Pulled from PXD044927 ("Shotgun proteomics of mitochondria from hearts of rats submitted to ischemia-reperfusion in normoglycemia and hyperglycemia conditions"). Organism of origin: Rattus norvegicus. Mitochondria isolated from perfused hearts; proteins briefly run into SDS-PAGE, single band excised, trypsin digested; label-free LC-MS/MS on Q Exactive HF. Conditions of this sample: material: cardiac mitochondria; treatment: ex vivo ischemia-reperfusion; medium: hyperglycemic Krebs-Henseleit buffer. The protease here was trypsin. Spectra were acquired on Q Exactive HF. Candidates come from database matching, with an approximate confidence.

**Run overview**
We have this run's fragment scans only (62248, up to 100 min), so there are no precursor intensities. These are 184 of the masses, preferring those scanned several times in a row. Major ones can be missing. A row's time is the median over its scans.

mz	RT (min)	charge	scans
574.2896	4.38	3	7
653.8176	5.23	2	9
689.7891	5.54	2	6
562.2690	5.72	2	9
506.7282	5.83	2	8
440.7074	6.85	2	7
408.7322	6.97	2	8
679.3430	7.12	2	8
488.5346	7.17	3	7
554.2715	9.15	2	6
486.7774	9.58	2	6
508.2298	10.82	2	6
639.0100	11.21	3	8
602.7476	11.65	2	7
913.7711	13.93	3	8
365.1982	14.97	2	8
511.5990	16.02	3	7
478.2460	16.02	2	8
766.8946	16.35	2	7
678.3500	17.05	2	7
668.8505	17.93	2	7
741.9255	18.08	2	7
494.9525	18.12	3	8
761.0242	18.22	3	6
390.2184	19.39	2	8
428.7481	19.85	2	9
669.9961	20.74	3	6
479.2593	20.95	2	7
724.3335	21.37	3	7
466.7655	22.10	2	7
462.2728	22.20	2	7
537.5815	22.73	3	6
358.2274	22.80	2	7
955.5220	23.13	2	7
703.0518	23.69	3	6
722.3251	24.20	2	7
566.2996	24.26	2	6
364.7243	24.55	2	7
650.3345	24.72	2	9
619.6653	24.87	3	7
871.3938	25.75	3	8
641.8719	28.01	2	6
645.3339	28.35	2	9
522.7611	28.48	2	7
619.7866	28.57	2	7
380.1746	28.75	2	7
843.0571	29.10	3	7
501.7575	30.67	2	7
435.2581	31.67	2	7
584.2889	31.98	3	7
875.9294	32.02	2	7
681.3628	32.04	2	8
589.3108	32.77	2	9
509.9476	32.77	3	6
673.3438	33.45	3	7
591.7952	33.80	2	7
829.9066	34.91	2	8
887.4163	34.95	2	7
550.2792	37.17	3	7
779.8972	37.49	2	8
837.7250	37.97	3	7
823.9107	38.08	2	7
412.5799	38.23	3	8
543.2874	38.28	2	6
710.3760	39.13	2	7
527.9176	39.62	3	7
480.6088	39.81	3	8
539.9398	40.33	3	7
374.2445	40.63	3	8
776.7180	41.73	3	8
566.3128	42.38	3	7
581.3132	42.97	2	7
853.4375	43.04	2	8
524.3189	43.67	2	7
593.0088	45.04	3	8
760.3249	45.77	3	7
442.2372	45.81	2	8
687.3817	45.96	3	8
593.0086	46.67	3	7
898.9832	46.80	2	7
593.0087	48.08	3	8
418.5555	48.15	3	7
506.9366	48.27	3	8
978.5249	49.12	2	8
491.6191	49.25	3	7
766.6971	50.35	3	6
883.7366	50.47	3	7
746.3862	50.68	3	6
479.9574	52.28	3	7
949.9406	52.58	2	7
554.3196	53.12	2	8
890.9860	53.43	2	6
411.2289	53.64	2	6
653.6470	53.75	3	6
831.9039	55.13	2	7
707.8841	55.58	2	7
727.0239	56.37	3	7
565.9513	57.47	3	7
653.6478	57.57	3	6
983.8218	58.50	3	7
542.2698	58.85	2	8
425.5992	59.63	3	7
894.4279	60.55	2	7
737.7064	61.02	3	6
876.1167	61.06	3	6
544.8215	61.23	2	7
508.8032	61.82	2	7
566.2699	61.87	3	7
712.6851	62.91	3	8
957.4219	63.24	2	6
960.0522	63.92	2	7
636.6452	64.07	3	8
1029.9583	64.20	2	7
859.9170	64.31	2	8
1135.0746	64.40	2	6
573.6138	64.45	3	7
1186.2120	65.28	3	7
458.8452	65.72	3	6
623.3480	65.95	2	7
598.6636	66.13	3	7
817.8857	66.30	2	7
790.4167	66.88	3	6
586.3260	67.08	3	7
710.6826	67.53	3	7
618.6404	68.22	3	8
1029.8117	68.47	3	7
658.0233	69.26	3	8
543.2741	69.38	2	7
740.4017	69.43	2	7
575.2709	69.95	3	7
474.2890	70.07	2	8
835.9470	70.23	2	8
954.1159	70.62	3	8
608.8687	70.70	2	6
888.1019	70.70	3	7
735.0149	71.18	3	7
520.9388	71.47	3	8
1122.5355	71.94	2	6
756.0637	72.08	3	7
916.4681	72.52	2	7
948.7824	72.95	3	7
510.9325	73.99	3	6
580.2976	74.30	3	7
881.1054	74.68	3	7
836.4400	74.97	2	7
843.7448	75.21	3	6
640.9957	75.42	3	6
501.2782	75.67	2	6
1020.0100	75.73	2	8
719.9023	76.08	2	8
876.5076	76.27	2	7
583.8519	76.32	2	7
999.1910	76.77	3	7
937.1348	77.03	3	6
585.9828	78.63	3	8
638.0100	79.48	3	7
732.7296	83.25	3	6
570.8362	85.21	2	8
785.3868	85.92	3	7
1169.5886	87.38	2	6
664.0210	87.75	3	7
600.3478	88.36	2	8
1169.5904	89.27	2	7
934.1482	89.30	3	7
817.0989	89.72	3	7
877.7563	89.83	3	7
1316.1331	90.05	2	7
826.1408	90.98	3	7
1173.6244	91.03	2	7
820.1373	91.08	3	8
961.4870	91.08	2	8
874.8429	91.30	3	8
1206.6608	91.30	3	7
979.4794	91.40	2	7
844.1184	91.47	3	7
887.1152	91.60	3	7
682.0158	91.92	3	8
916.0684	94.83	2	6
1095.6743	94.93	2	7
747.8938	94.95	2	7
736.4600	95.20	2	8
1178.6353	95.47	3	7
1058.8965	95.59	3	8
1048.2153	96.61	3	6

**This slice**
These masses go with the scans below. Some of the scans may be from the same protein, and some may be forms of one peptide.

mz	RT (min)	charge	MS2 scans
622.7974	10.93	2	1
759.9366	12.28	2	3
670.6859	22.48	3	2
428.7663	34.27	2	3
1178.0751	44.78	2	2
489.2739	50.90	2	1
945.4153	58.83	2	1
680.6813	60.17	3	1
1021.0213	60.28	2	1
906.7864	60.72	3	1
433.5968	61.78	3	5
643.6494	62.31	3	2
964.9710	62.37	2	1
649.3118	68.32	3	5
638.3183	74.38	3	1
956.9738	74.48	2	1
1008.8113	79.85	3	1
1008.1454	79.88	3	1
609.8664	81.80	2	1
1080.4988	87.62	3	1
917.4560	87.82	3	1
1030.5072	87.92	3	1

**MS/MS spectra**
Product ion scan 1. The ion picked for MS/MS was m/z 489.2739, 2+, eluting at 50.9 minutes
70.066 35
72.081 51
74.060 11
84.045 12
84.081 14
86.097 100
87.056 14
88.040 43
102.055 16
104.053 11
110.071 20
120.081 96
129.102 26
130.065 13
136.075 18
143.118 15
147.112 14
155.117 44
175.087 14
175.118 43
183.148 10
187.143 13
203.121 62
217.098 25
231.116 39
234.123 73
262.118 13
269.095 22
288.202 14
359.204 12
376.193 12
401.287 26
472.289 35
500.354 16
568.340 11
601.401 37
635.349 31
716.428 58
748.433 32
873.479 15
Top hit: NFDTVIIR
Reliability: very high, 99%
Fragment assignments: 175.12 y1, 288.20 y2, 401.29 y3, 500.35 y4, 601.40 y5, 716.43 y6, 262.12 b2, 87.06 a1, 234.12 a2, 72.08 immonium V, 74.06 immonium T, 86.10 immonium L/I, 88.04 immonium D, 120.08 immonium F

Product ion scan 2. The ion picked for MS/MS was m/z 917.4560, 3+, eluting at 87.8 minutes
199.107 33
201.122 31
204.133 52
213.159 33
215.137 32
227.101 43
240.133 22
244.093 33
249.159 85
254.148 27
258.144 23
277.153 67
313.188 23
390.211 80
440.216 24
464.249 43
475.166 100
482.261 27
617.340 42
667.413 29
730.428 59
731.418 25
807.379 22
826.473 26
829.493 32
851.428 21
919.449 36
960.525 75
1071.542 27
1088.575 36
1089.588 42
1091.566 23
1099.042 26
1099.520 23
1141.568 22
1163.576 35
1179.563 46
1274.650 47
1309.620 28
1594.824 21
Top hit: LYYLTSEADVGTVMDKLFDELAQK isolated at M+1
Reliability: low, 45%
Competing matches: LYYLTSEADVGTVMDKLFDELAQ[Deamidated]K [very low, 10%]
Fragment assignments (first sequence): 482.26 y8^2, 1594.82 y14, 1099.04 y20^2, 277.15 b2, 440.22 b3, 258.14 y2-NH3, 1309.62 y23-H2O^2, 249.16 a2

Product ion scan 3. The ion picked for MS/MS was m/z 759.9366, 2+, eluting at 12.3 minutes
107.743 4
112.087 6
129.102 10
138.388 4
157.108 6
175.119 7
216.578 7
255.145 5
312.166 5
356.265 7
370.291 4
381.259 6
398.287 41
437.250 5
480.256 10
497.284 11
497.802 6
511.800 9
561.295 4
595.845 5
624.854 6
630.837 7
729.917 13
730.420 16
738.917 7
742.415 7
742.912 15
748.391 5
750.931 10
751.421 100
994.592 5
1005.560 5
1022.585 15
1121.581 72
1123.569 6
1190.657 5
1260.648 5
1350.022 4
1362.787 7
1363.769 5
Top hit: KLRPLYNHPAGPR
Reliability: high, 90%
Fragment assignments: 175.12 y1, 497.28 y5, 748.39 y7, 1121.58 y10, 561.30 y10^2, 398.29 b3, 1022.59 b8, 511.80 b8^2, 1190.66 b10, 595.85 b10^2, 157.11 y1-H2O, 255.15 y2-NH3, 312.17 y3-NH3, 480.26 y5-NH3, 1260.65 y11-NH3, 630.84 y11-NH3^2, 381.26 b3-NH3, 1005.56 b8-NH3, 370.29 a3, 994.59 a8, 750.93 precursor-H2O^2, 751.42 precursor-NH3^2, 112.09 immonium R-NH3

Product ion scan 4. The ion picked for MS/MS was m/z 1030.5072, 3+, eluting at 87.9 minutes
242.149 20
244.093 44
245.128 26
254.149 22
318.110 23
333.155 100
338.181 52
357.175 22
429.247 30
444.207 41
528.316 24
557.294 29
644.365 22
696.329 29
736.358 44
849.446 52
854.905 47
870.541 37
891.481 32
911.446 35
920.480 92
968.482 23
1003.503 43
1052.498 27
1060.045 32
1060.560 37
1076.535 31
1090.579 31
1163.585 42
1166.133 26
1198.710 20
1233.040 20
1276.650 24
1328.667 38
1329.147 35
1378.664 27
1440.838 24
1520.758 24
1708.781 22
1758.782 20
Top hit: ANFVPFIAVLKEYC[Nethylmaleimide]N[Deamidated]TVQLDSGVDYR isolated at M+2
Reliability: low, 50%
Competing matches: ANFVPFIAVLKEYC[Nethylmaleimide]NTVQLDSGVDYR isolated at M+3 [very low, 5%]
Fragment assignments (first sequence): 338.18 y2, 696.33 y6, 1052.50 y9, 333.16 b3

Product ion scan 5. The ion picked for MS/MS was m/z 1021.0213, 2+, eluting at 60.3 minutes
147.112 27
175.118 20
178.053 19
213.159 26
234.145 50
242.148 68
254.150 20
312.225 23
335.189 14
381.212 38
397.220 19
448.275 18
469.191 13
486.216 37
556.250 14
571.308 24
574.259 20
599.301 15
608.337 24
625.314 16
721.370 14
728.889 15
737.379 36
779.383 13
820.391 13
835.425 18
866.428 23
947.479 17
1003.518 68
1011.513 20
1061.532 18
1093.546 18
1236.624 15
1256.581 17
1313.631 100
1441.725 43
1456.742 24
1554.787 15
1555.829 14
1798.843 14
Top hit: LQEDLKGYNIEEGGLFSK isolated at M+1
Reliability: very high, 99%
Fragment assignments: 147.11 y1, 234.15 y2, 381.21 y3, 608.34 y6, 737.38 y7, 866.43 y8, 1093.55 y10, 1313.63 y12, 1441.73 y13, 721.37 y13^2, 835.43 y15^2, 242.15 b2, 486.22 b4, 599.30 b5, 947.48 b8, 1061.53 b9, 469.19 b4-NH3, 571.31 a5, 1011.51 precursor-H2O^2

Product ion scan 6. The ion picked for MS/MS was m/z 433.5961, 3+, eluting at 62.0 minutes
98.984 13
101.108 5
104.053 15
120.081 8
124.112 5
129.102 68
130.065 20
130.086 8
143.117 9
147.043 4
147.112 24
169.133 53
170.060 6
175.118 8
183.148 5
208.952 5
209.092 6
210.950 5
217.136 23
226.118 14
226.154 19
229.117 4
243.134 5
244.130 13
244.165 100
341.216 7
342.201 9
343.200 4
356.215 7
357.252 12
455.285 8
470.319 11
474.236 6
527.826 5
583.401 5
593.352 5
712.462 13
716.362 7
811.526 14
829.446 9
Top hit: LMDKVELLLPK
Reliability: very high, 99%
Fragment assignments: 147.11 y1, 244.17 y2, 357.25 y3, 712.46 y6, 811.53 y7, 470.32 y8^2, 527.83 y9^2, 593.35 y10^2, 716.36 b6, 829.45 b7, 129.10 y1-H2O, 130.09 y1-NH3, 226.15 y2-H2O, 217.14 a2, 229.12 VE internal, 243.13 EL internal, 244.13 DK internal, 342.20 VEL internal, 356.22 ELL internal, 455.29 VELL internal, 474.24 MDKV internal, 101.11 immonium K, 104.05 immonium M

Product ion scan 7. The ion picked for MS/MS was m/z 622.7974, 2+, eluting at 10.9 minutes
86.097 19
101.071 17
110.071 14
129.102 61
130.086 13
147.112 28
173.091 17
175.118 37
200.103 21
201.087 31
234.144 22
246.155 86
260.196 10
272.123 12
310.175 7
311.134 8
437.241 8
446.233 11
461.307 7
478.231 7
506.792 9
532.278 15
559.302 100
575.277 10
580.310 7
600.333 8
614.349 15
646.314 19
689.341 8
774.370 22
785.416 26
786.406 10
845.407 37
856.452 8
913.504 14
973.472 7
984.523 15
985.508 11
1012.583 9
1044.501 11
Top hit: AEAQAQAEAEAR
Reliability: very high, 99%
Fragment assignments: 175.12 y1, 246.16 y2, 446.23 y4, 575.28 y5, 646.31 y6, 774.37 y7, 845.41 y8, 973.47 y9, 1044.50 y10, 201.09 b2, 272.12 b3, 478.23 y9-H2O^2, 173.09 a2, 101.07 immonium Q

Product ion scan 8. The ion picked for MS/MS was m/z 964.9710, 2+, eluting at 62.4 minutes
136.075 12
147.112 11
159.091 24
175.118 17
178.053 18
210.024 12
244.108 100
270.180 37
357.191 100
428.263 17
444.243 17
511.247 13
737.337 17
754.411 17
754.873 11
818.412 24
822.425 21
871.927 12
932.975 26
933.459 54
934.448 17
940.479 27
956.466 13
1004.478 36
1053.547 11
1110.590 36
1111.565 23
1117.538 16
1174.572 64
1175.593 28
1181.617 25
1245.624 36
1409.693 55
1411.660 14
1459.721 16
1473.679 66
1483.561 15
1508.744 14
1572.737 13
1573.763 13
Top hit: WGLVC[Nethylmaleimide]AGLADM[Oxidation]ARPAEK
Reliability: very high, 99%
Fragment assignments: 147.11 y1, 444.24 y4, 818.41 y7, 1004.48 y9, 1174.57 y11, 1245.62 y12, 1473.68 y13, 737.34 y13^2, 1572.74 y14, 871.93 y16^2, 244.11 b2, 357.19 b3, 940.48 y9-CH4SO, 1110.59 y11-CH4SO, 1181.62 y12-CH4SO, 1508.74 y14-CH4SO, 956.47 precursor-NH3^2, 270.18 GLV internal, 159.09 immonium W

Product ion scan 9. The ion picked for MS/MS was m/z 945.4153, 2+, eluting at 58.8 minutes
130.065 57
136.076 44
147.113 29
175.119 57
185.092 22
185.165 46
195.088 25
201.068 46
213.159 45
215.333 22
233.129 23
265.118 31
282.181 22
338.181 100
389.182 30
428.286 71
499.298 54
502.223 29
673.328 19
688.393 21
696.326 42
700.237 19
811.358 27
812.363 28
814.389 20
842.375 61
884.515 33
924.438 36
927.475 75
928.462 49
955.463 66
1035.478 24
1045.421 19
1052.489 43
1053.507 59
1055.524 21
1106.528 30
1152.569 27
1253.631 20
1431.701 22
Top hit: EYC[Nethylmaleimide]NTVQLDSGVDYR isolated at M+3
Reliability: low, 50%
Competing matches: EYC[Nethylmaleimide]N[Deamidated]TVQLDSGVDYR isolated at M+2 [low, 40%]
Fragment assignments (first sequence): 175.12 y1, 338.18 y2, 696.33 y6, 811.36 y7, 924.44 y8, 1052.49 y9, 1035.48 y9-NH3, 265.12 a2, 136.08 immonium Y, 812.36 y7 iso1

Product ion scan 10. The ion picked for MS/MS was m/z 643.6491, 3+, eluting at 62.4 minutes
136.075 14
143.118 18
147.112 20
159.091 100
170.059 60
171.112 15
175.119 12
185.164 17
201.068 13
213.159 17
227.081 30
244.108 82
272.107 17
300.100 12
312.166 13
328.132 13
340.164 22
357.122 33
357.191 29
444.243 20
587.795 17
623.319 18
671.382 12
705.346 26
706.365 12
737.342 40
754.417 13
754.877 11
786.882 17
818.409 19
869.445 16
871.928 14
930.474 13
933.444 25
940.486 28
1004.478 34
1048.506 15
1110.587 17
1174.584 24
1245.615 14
Same neutral mass as scan 8, in a different charge state and at about the same time. Shared peaks include scan 8's y1, y4, y7, y9, y11, y12, y13^2 and y16^2.
Top hit: WGLVC[Nethylmaleimide]AGLADM[Oxidation]ARPAEK
Reliability: very high, 99%
Fragment assignments: 147.11 y1, 444.24 y4, 671.38 y6, 818.41 y7, 933.44 y8, 1004.48 y9, 1174.58 y11, 587.80 y11^2, 1245.62 y12, 623.32 y12^2, 737.34 y13^2, 786.88 y14^2, 871.93 y16^2, 244.11 b2, 357.19 b3, 754.42 y7-CH4SO, 869.45 y8-CH4SO, 940.49 y9-CH4SO, 1110.59 y11-CH4SO, 705.35 y13-CH4SO^2, 754.88 y14-CH4SO^2, 143.12 GL-CO internal, 171.11 GL internal, 185.16 LV-CO internal, 213.16 LV internal, 272.11 C[Nethylmaleimide]A-CO internal, 300.10 C[Nethylmaleimide]A internal, 328.13 VC[Nethylmaleimide] internal, 357.12 C[Nethylmaleimide]AG internal, 159.09 immonium W

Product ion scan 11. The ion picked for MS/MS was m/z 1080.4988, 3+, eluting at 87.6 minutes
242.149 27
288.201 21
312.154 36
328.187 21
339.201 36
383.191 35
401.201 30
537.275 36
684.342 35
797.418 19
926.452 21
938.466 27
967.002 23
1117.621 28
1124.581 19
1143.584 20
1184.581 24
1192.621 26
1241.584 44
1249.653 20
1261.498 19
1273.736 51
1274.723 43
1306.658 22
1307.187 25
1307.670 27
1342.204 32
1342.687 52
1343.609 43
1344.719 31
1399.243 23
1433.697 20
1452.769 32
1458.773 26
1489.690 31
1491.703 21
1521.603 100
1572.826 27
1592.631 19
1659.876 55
Top hit: VLMDDLGLSQDSAGLSM[Oxidation]FTGEEEIFSFQR isolated at M+1
Reliability: very low, 35%
Competing matches: VLM[Oxidation]DDLGLSQDSAGLSMFTGEEEIFSFQR isolated at M+1 [very low, 20%]
Fragment assignments (first sequence): 537.28 y4, 684.34 y5, 797.42 y6, 1184.58 y9, 1241.58 y10, 1489.69 y12, 926.45 b9-H2O

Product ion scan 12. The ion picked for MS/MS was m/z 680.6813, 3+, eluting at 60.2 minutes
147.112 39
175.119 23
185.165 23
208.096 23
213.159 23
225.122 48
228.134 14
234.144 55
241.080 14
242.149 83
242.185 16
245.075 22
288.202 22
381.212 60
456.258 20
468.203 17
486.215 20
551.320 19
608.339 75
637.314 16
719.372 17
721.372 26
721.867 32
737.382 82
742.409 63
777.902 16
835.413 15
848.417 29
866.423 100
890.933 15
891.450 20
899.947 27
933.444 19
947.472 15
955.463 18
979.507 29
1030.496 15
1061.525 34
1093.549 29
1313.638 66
Top hit: LQEDLKGYNIEEGGLFSK
Reliability: very high, 99%
Fragment assignments: 147.11 y1, 234.14 y2, 381.21 y3, 551.32 y5, 608.34 y6, 737.38 y7, 866.42 y8, 979.51 y9, 1093.55 y10, 1313.64 y12, 721.37 y13^2, 777.90 y14^2, 835.41 y15^2, 899.95 y16^2, 242.15 b2, 486.22 b4, 947.47 b8, 1061.53 b9, 719.37 y7-H2O, 848.42 y8-H2O, 890.93 y16-H2O^2, 955.46 y17-NH3^2, 225.12 b2-NH3, 468.20 b4-H2O, 228.13 NI internal, 242.19 LK internal, 245.08 ED internal, 721.87 y13^2 iso1

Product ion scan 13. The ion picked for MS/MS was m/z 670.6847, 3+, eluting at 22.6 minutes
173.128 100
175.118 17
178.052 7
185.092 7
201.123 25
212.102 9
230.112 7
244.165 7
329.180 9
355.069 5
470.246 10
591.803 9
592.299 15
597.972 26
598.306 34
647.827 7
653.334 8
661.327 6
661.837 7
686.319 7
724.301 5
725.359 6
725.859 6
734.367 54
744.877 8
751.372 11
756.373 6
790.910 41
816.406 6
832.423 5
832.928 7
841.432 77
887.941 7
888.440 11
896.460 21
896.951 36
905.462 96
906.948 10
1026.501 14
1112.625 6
Top hit: TVQTLEGVRPTAASEAHSR
Reliability: very high, 99%
Fragment assignments: 175.12 y1, 470.25 y4, 686.32 y6, 1026.50 y10, 591.80 y11^2, 734.37 y14^2, 790.91 y15^2, 841.43 y16^2, 905.46 y17^2, 201.12 b2, 329.18 b3, 661.33 y13-NH3^2, 725.36 y14-H2O^2, 725.86 y14-NH3^2, 832.42 y16-H2O^2, 832.93 y16-NH3^2, 896.46 y17-H2O^2, 896.95 y17-NH3^2, 173.13 a2, 212.10 QT-H2O internal, 230.11 QT internal

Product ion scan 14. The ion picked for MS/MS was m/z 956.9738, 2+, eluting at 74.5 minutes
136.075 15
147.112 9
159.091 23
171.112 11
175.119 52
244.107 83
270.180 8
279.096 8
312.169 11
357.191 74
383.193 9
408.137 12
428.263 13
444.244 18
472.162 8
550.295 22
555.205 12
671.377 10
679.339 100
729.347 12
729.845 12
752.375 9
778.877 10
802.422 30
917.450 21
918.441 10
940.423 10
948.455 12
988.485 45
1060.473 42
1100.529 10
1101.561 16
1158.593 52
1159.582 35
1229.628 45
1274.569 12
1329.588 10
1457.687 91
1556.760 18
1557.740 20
Against scan 10, this peptide measures about 15.99 Da lighter. Shared peaks include scan 10's b2, b3, y1, y4 and y6. Shifted by that mass: scan 10's y7 to 802.42, y8 to 917.45, y9 to 988.49, y11 to 1158.59, y12 to 1229.63.
Top hit: WGLVC[Nethylmaleimide]AGLADMARPAEK
Reliability: very high, 99%
Fragment assignments: 147.11 y1, 444.24 y4, 671.38 y6, 802.42 y7, 917.45 y8, 988.49 y9, 1101.56 y10, 1158.59 y11, 1229.63 y12, 1457.69 y13, 729.35 y13^2, 1556.76 y14, 778.88 y14^2, 244.11 b2, 357.19 b3, 948.46 precursor-NH3^2, 171.11 GL internal, 270.18 GLV internal, 159.09 immonium W, 729.85 y13^2 iso1

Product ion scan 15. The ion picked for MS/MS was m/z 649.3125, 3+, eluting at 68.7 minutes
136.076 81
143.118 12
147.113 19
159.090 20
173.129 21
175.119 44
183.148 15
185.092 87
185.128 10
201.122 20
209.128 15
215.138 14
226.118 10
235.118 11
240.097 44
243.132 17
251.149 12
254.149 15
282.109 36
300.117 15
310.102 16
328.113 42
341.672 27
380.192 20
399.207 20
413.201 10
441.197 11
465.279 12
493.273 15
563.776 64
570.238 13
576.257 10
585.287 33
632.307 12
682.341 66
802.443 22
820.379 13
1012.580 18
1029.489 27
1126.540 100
Top hit: none found

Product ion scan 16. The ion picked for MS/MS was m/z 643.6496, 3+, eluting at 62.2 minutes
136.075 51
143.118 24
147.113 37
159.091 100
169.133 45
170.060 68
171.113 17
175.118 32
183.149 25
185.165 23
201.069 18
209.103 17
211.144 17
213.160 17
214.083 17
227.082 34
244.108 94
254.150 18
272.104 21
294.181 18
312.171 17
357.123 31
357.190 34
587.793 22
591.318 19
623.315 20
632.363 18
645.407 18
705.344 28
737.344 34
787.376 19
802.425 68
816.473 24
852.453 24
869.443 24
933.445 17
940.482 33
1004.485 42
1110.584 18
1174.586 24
The same neutral mass as scan 8, in a different charge state and at about the same time. Recurring here: that scan's b2, b3, y1, y9, y11 and y13^2.
Top hit: WGLVC[Nethylmaleimide]AGLADM[Oxidation]ARPAEK
Reliability: very high, 99%
Fragment assignments: 147.11 y1, 933.45 y8, 1004.49 y9, 1174.59 y11, 587.79 y11^2, 623.32 y12^2, 737.34 y13^2, 244.11 b2, 357.19 b3, 869.44 y8-CH4SO, 940.48 y9-CH4SO, 1110.58 y11-CH4SO, 591.32 y12-CH4SO^2, 705.34 y13-CH4SO^2, 357.12 C[Nethylmaleimide]AG internal, 159.09 immonium W

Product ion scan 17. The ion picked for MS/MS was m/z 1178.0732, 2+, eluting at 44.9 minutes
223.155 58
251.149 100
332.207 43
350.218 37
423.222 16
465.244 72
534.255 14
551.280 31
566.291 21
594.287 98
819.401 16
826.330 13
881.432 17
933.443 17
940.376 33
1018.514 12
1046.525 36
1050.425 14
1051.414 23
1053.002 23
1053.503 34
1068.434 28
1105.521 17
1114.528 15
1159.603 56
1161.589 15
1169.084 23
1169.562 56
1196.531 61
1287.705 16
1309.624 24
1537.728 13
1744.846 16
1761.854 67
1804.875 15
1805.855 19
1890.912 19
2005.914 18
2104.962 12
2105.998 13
Top hit: no peptide assigned

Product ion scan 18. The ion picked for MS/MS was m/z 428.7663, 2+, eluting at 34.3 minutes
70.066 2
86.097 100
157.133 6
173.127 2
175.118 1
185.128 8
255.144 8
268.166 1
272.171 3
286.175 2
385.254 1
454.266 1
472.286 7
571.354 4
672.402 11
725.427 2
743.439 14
Top hit: SALLSLPR
Reliability: very low, 30%
Competing matches: VTIASLPR [very low, 25%]
Fragment assignments (first sequence): 175.12 y1, 272.17 y2, 385.25 y3, 472.29 b5, 255.14 y2-NH3, 454.27 b5-H2O, 157.13 AL-CO internal, 185.13 AL internal, 70.07 immonium P, 86.10 immonium L/I

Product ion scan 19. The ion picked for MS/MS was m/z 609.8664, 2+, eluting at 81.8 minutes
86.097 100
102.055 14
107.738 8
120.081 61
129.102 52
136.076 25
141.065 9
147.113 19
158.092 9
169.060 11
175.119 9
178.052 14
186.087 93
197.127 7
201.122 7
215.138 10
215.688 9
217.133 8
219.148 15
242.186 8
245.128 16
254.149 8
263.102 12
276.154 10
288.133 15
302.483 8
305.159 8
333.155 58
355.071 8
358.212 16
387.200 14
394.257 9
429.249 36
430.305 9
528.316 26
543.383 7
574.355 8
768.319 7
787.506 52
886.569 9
Top hit: ANFVPFIAVLK
Reliability: very high, 99%
Fragment assignments: 147.11 y1, 430.31 y4, 543.38 y5, 787.51 y7, 394.26 y7^2, 886.57 y8, 186.09 b2, 333.16 b3, 129.10 y1-H2O, 242.19 y2-H2O, 169.06 b2-NH3, 158.09 a2, 305.16 a3, 197.13 VP internal, 217.13 PF-CO internal, 245.13 PF internal, 358.21 PFI internal, 429.25 PFIA internal, 528.32 PFIAV internal, 86.10 immonium L/I, 120.08 immonium F

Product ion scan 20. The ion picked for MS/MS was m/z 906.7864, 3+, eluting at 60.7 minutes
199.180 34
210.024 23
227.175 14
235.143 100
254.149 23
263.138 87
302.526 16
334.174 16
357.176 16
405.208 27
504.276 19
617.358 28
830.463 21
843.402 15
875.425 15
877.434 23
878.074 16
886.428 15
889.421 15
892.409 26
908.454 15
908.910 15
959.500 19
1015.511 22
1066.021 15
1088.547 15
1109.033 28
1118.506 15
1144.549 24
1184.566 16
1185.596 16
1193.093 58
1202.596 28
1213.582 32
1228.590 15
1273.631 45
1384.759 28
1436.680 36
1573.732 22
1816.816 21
Top hit: VYAPASTLVDQHYANEENVLVTER
Reliability: very high, 99%
Fragment assignments: 405.21 y3, 504.28 y4, 617.36 y5, 830.46 y7, 959.50 y8, 1088.55 y9, 1202.60 y10, 1273.63 y11, 1436.68 y12, 1573.73 y13, 1816.82 y15, 908.91 y15^2, 1109.03 y19^2, 1144.55 y20^2, 1193.09 y21^2, 1228.59 y22^2, 263.14 b2, 334.17 b3, 1185.60 y10-NH3, 1184.57 y21-NH3^2, 235.14 a2, 357.18 PAST internal

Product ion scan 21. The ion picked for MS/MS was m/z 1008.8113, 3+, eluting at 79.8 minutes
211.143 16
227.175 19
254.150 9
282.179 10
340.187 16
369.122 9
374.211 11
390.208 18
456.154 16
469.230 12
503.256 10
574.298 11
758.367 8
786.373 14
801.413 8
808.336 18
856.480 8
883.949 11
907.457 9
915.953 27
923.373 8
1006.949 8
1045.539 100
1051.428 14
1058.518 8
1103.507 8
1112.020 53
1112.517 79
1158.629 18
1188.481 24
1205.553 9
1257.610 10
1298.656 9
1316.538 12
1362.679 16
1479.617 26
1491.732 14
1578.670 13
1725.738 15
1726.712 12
Top hit: IIC[Nethylmaleimide]SASVPISSLFVYQHQDSESDQSR isolated at M+3
Reliability: high, 90%
Fragment assignments: 390.21 y3, 808.34 y7, 923.37 y8, 1051.43 y9, 1188.48 y10, 1316.54 y11, 1479.62 y12, 1578.67 y13, 1725.74 y14, 1006.95 y17^2, 1112.02 y19^2, 227.18 b2, 1103.51 y19-NH3^2, 1112.52 y19^2 iso1

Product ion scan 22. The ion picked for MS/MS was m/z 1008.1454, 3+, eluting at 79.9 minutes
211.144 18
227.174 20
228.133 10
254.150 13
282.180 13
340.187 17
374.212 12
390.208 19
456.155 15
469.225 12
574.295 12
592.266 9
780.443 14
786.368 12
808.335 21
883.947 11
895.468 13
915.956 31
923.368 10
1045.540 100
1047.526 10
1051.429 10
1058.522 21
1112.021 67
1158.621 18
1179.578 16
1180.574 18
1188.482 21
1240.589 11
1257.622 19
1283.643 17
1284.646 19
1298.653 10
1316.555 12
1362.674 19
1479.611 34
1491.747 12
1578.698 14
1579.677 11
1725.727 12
Top hit: IIC[Nethylmaleimide]SASVPISSLFVYQHQDSESDQSR isolated at M+1
Reliability: very high, 99%
Fragment assignments: 390.21 y3, 592.27 y5, 808.34 y7, 923.37 y8, 1051.43 y9, 1188.48 y10, 1316.56 y11, 1479.61 y12, 1578.70 y13, 1725.73 y14, 1112.02 y19^2, 1240.59 y22^2, 227.17 b2

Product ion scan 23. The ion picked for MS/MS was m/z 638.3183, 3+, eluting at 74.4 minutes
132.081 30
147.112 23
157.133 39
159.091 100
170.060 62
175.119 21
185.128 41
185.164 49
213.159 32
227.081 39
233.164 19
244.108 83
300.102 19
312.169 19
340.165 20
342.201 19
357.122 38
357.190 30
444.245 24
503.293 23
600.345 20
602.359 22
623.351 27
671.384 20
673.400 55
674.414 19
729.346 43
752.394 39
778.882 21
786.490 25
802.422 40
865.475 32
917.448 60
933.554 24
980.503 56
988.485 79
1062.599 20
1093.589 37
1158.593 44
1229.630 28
The same neutral mass as scan 14, in a different charge state and at about the same time. Shared peaks include that scan's y6, y7, y8, y9, y11, y12, y13^2 and y14^2.
Top hit: WGLVC[Nethylmaleimide]AGLADMARPAEK
Reliability: very high, 99%
Fragment assignments: 147.11 y1, 444.25 y4, 600.35 y5, 671.38 y6, 802.42 y7, 917.45 y8, 988.49 y9, 1158.59 y11, 1229.63 y12, 729.35 y13^2, 778.88 y14^2, 244.11 b2, 357.19 b3, 157.13 LA-CO internal, 185.13 LA internal, 300.10 C[Nethylmaleimide]A internal, 357.12 C[Nethylmaleimide]AG internal, 159.09 immonium W
Another precursor seems to contribute: VLEFIAVSQLR/2 at m/z 637.88, with 175.12 y1, 213.16 b2, 342.20 b3, 503.29 y4, 602.36 y5, 673.40 y6, 933.55 y8, 1062.60 y9

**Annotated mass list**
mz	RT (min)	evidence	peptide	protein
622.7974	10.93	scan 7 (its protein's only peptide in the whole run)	AEAQAQAEAEAR	Lmo7 (rests on one peptide)
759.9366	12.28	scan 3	KLRPLYNHPAGPR	Mpc2
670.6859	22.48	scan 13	TVQTLEGVRPTAASEAHSR	Afg1l
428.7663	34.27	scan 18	SALLSLPR (only a guess)	-
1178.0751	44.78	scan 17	unknown	-
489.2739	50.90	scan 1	NFDTVIIR	Afg1l
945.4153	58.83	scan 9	EYC[Nethylmaleimide]NTVQLDSGVDYR isolated at M+3 (uncertain)	Afg1l
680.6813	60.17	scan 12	LQEDLKGYNIEEGGLFSK	Afg1l
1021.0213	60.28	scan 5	LQEDLKGYNIEEGGLFSK isolated at M+1	Afg1l
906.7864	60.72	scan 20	VYAPASTLVDQHYANEENVLVTER	Dsg2
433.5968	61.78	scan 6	LMDKVELLLPK	Mpc2
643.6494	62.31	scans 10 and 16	WGLVC[Nethylmaleimide]AGLADM[Oxidation]ARPAEK	Mpc2
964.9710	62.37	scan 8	WGLVC[Nethylmaleimide]AGLADM[Oxidation]ARPAEK	Mpc2
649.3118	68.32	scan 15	unknown	-
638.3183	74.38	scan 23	WGLVC[Nethylmaleimide]AGLADMARPAEK	Mpc2
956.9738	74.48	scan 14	WGLVC[Nethylmaleimide]AGLADMARPAEK	Mpc2
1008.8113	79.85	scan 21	IIC[Nethylmaleimide]SASVPISSLFVYQHQDSESDQSR isolated at M+3	Afg1l
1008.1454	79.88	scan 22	IIC[Nethylmaleimide]SASVPISSLFVYQHQDSESDQSR isolated at M+1	Afg1l
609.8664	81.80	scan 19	ANFVPFIAVLK	Afg1l
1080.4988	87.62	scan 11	VLMDDLGLSQDSAGLSM[Oxidation]FTGEEEIFSFQR isolated at M+1 (only a guess)	Afg1l, if the peptide is right
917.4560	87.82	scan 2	LYYLTSEADVGTVMDKLFDELAQK isolated at M+1 (only a guess)	Afg1l, if the peptide is right
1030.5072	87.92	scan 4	ANFVPFIAVLKEYC[Nethylmaleimide]N[Deamidated]TVQLDSGVDYR isolated at M+2 (uncertain)	Afg1l, if the peptide is right

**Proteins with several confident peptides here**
- Scans 1, 5, 9, 12, 13, 19, 21 and 22: 6 peptides of AFG1-like ATPase (Afg1l, Q32PX9). These scans cover residues 49-67, 104-121, 259-284, 367-374 and 404-429 of its 480 residues. Scans 2, 4 and 11 may belong here too.
- Scans 3, 6, 8, 10, 14, 16 and 23: 3 peptides of Mitochondrial pyruvate carrier 2 (Mpc2, P38718). These scans cover residues 16-39 and 50-66 of its 127 residues.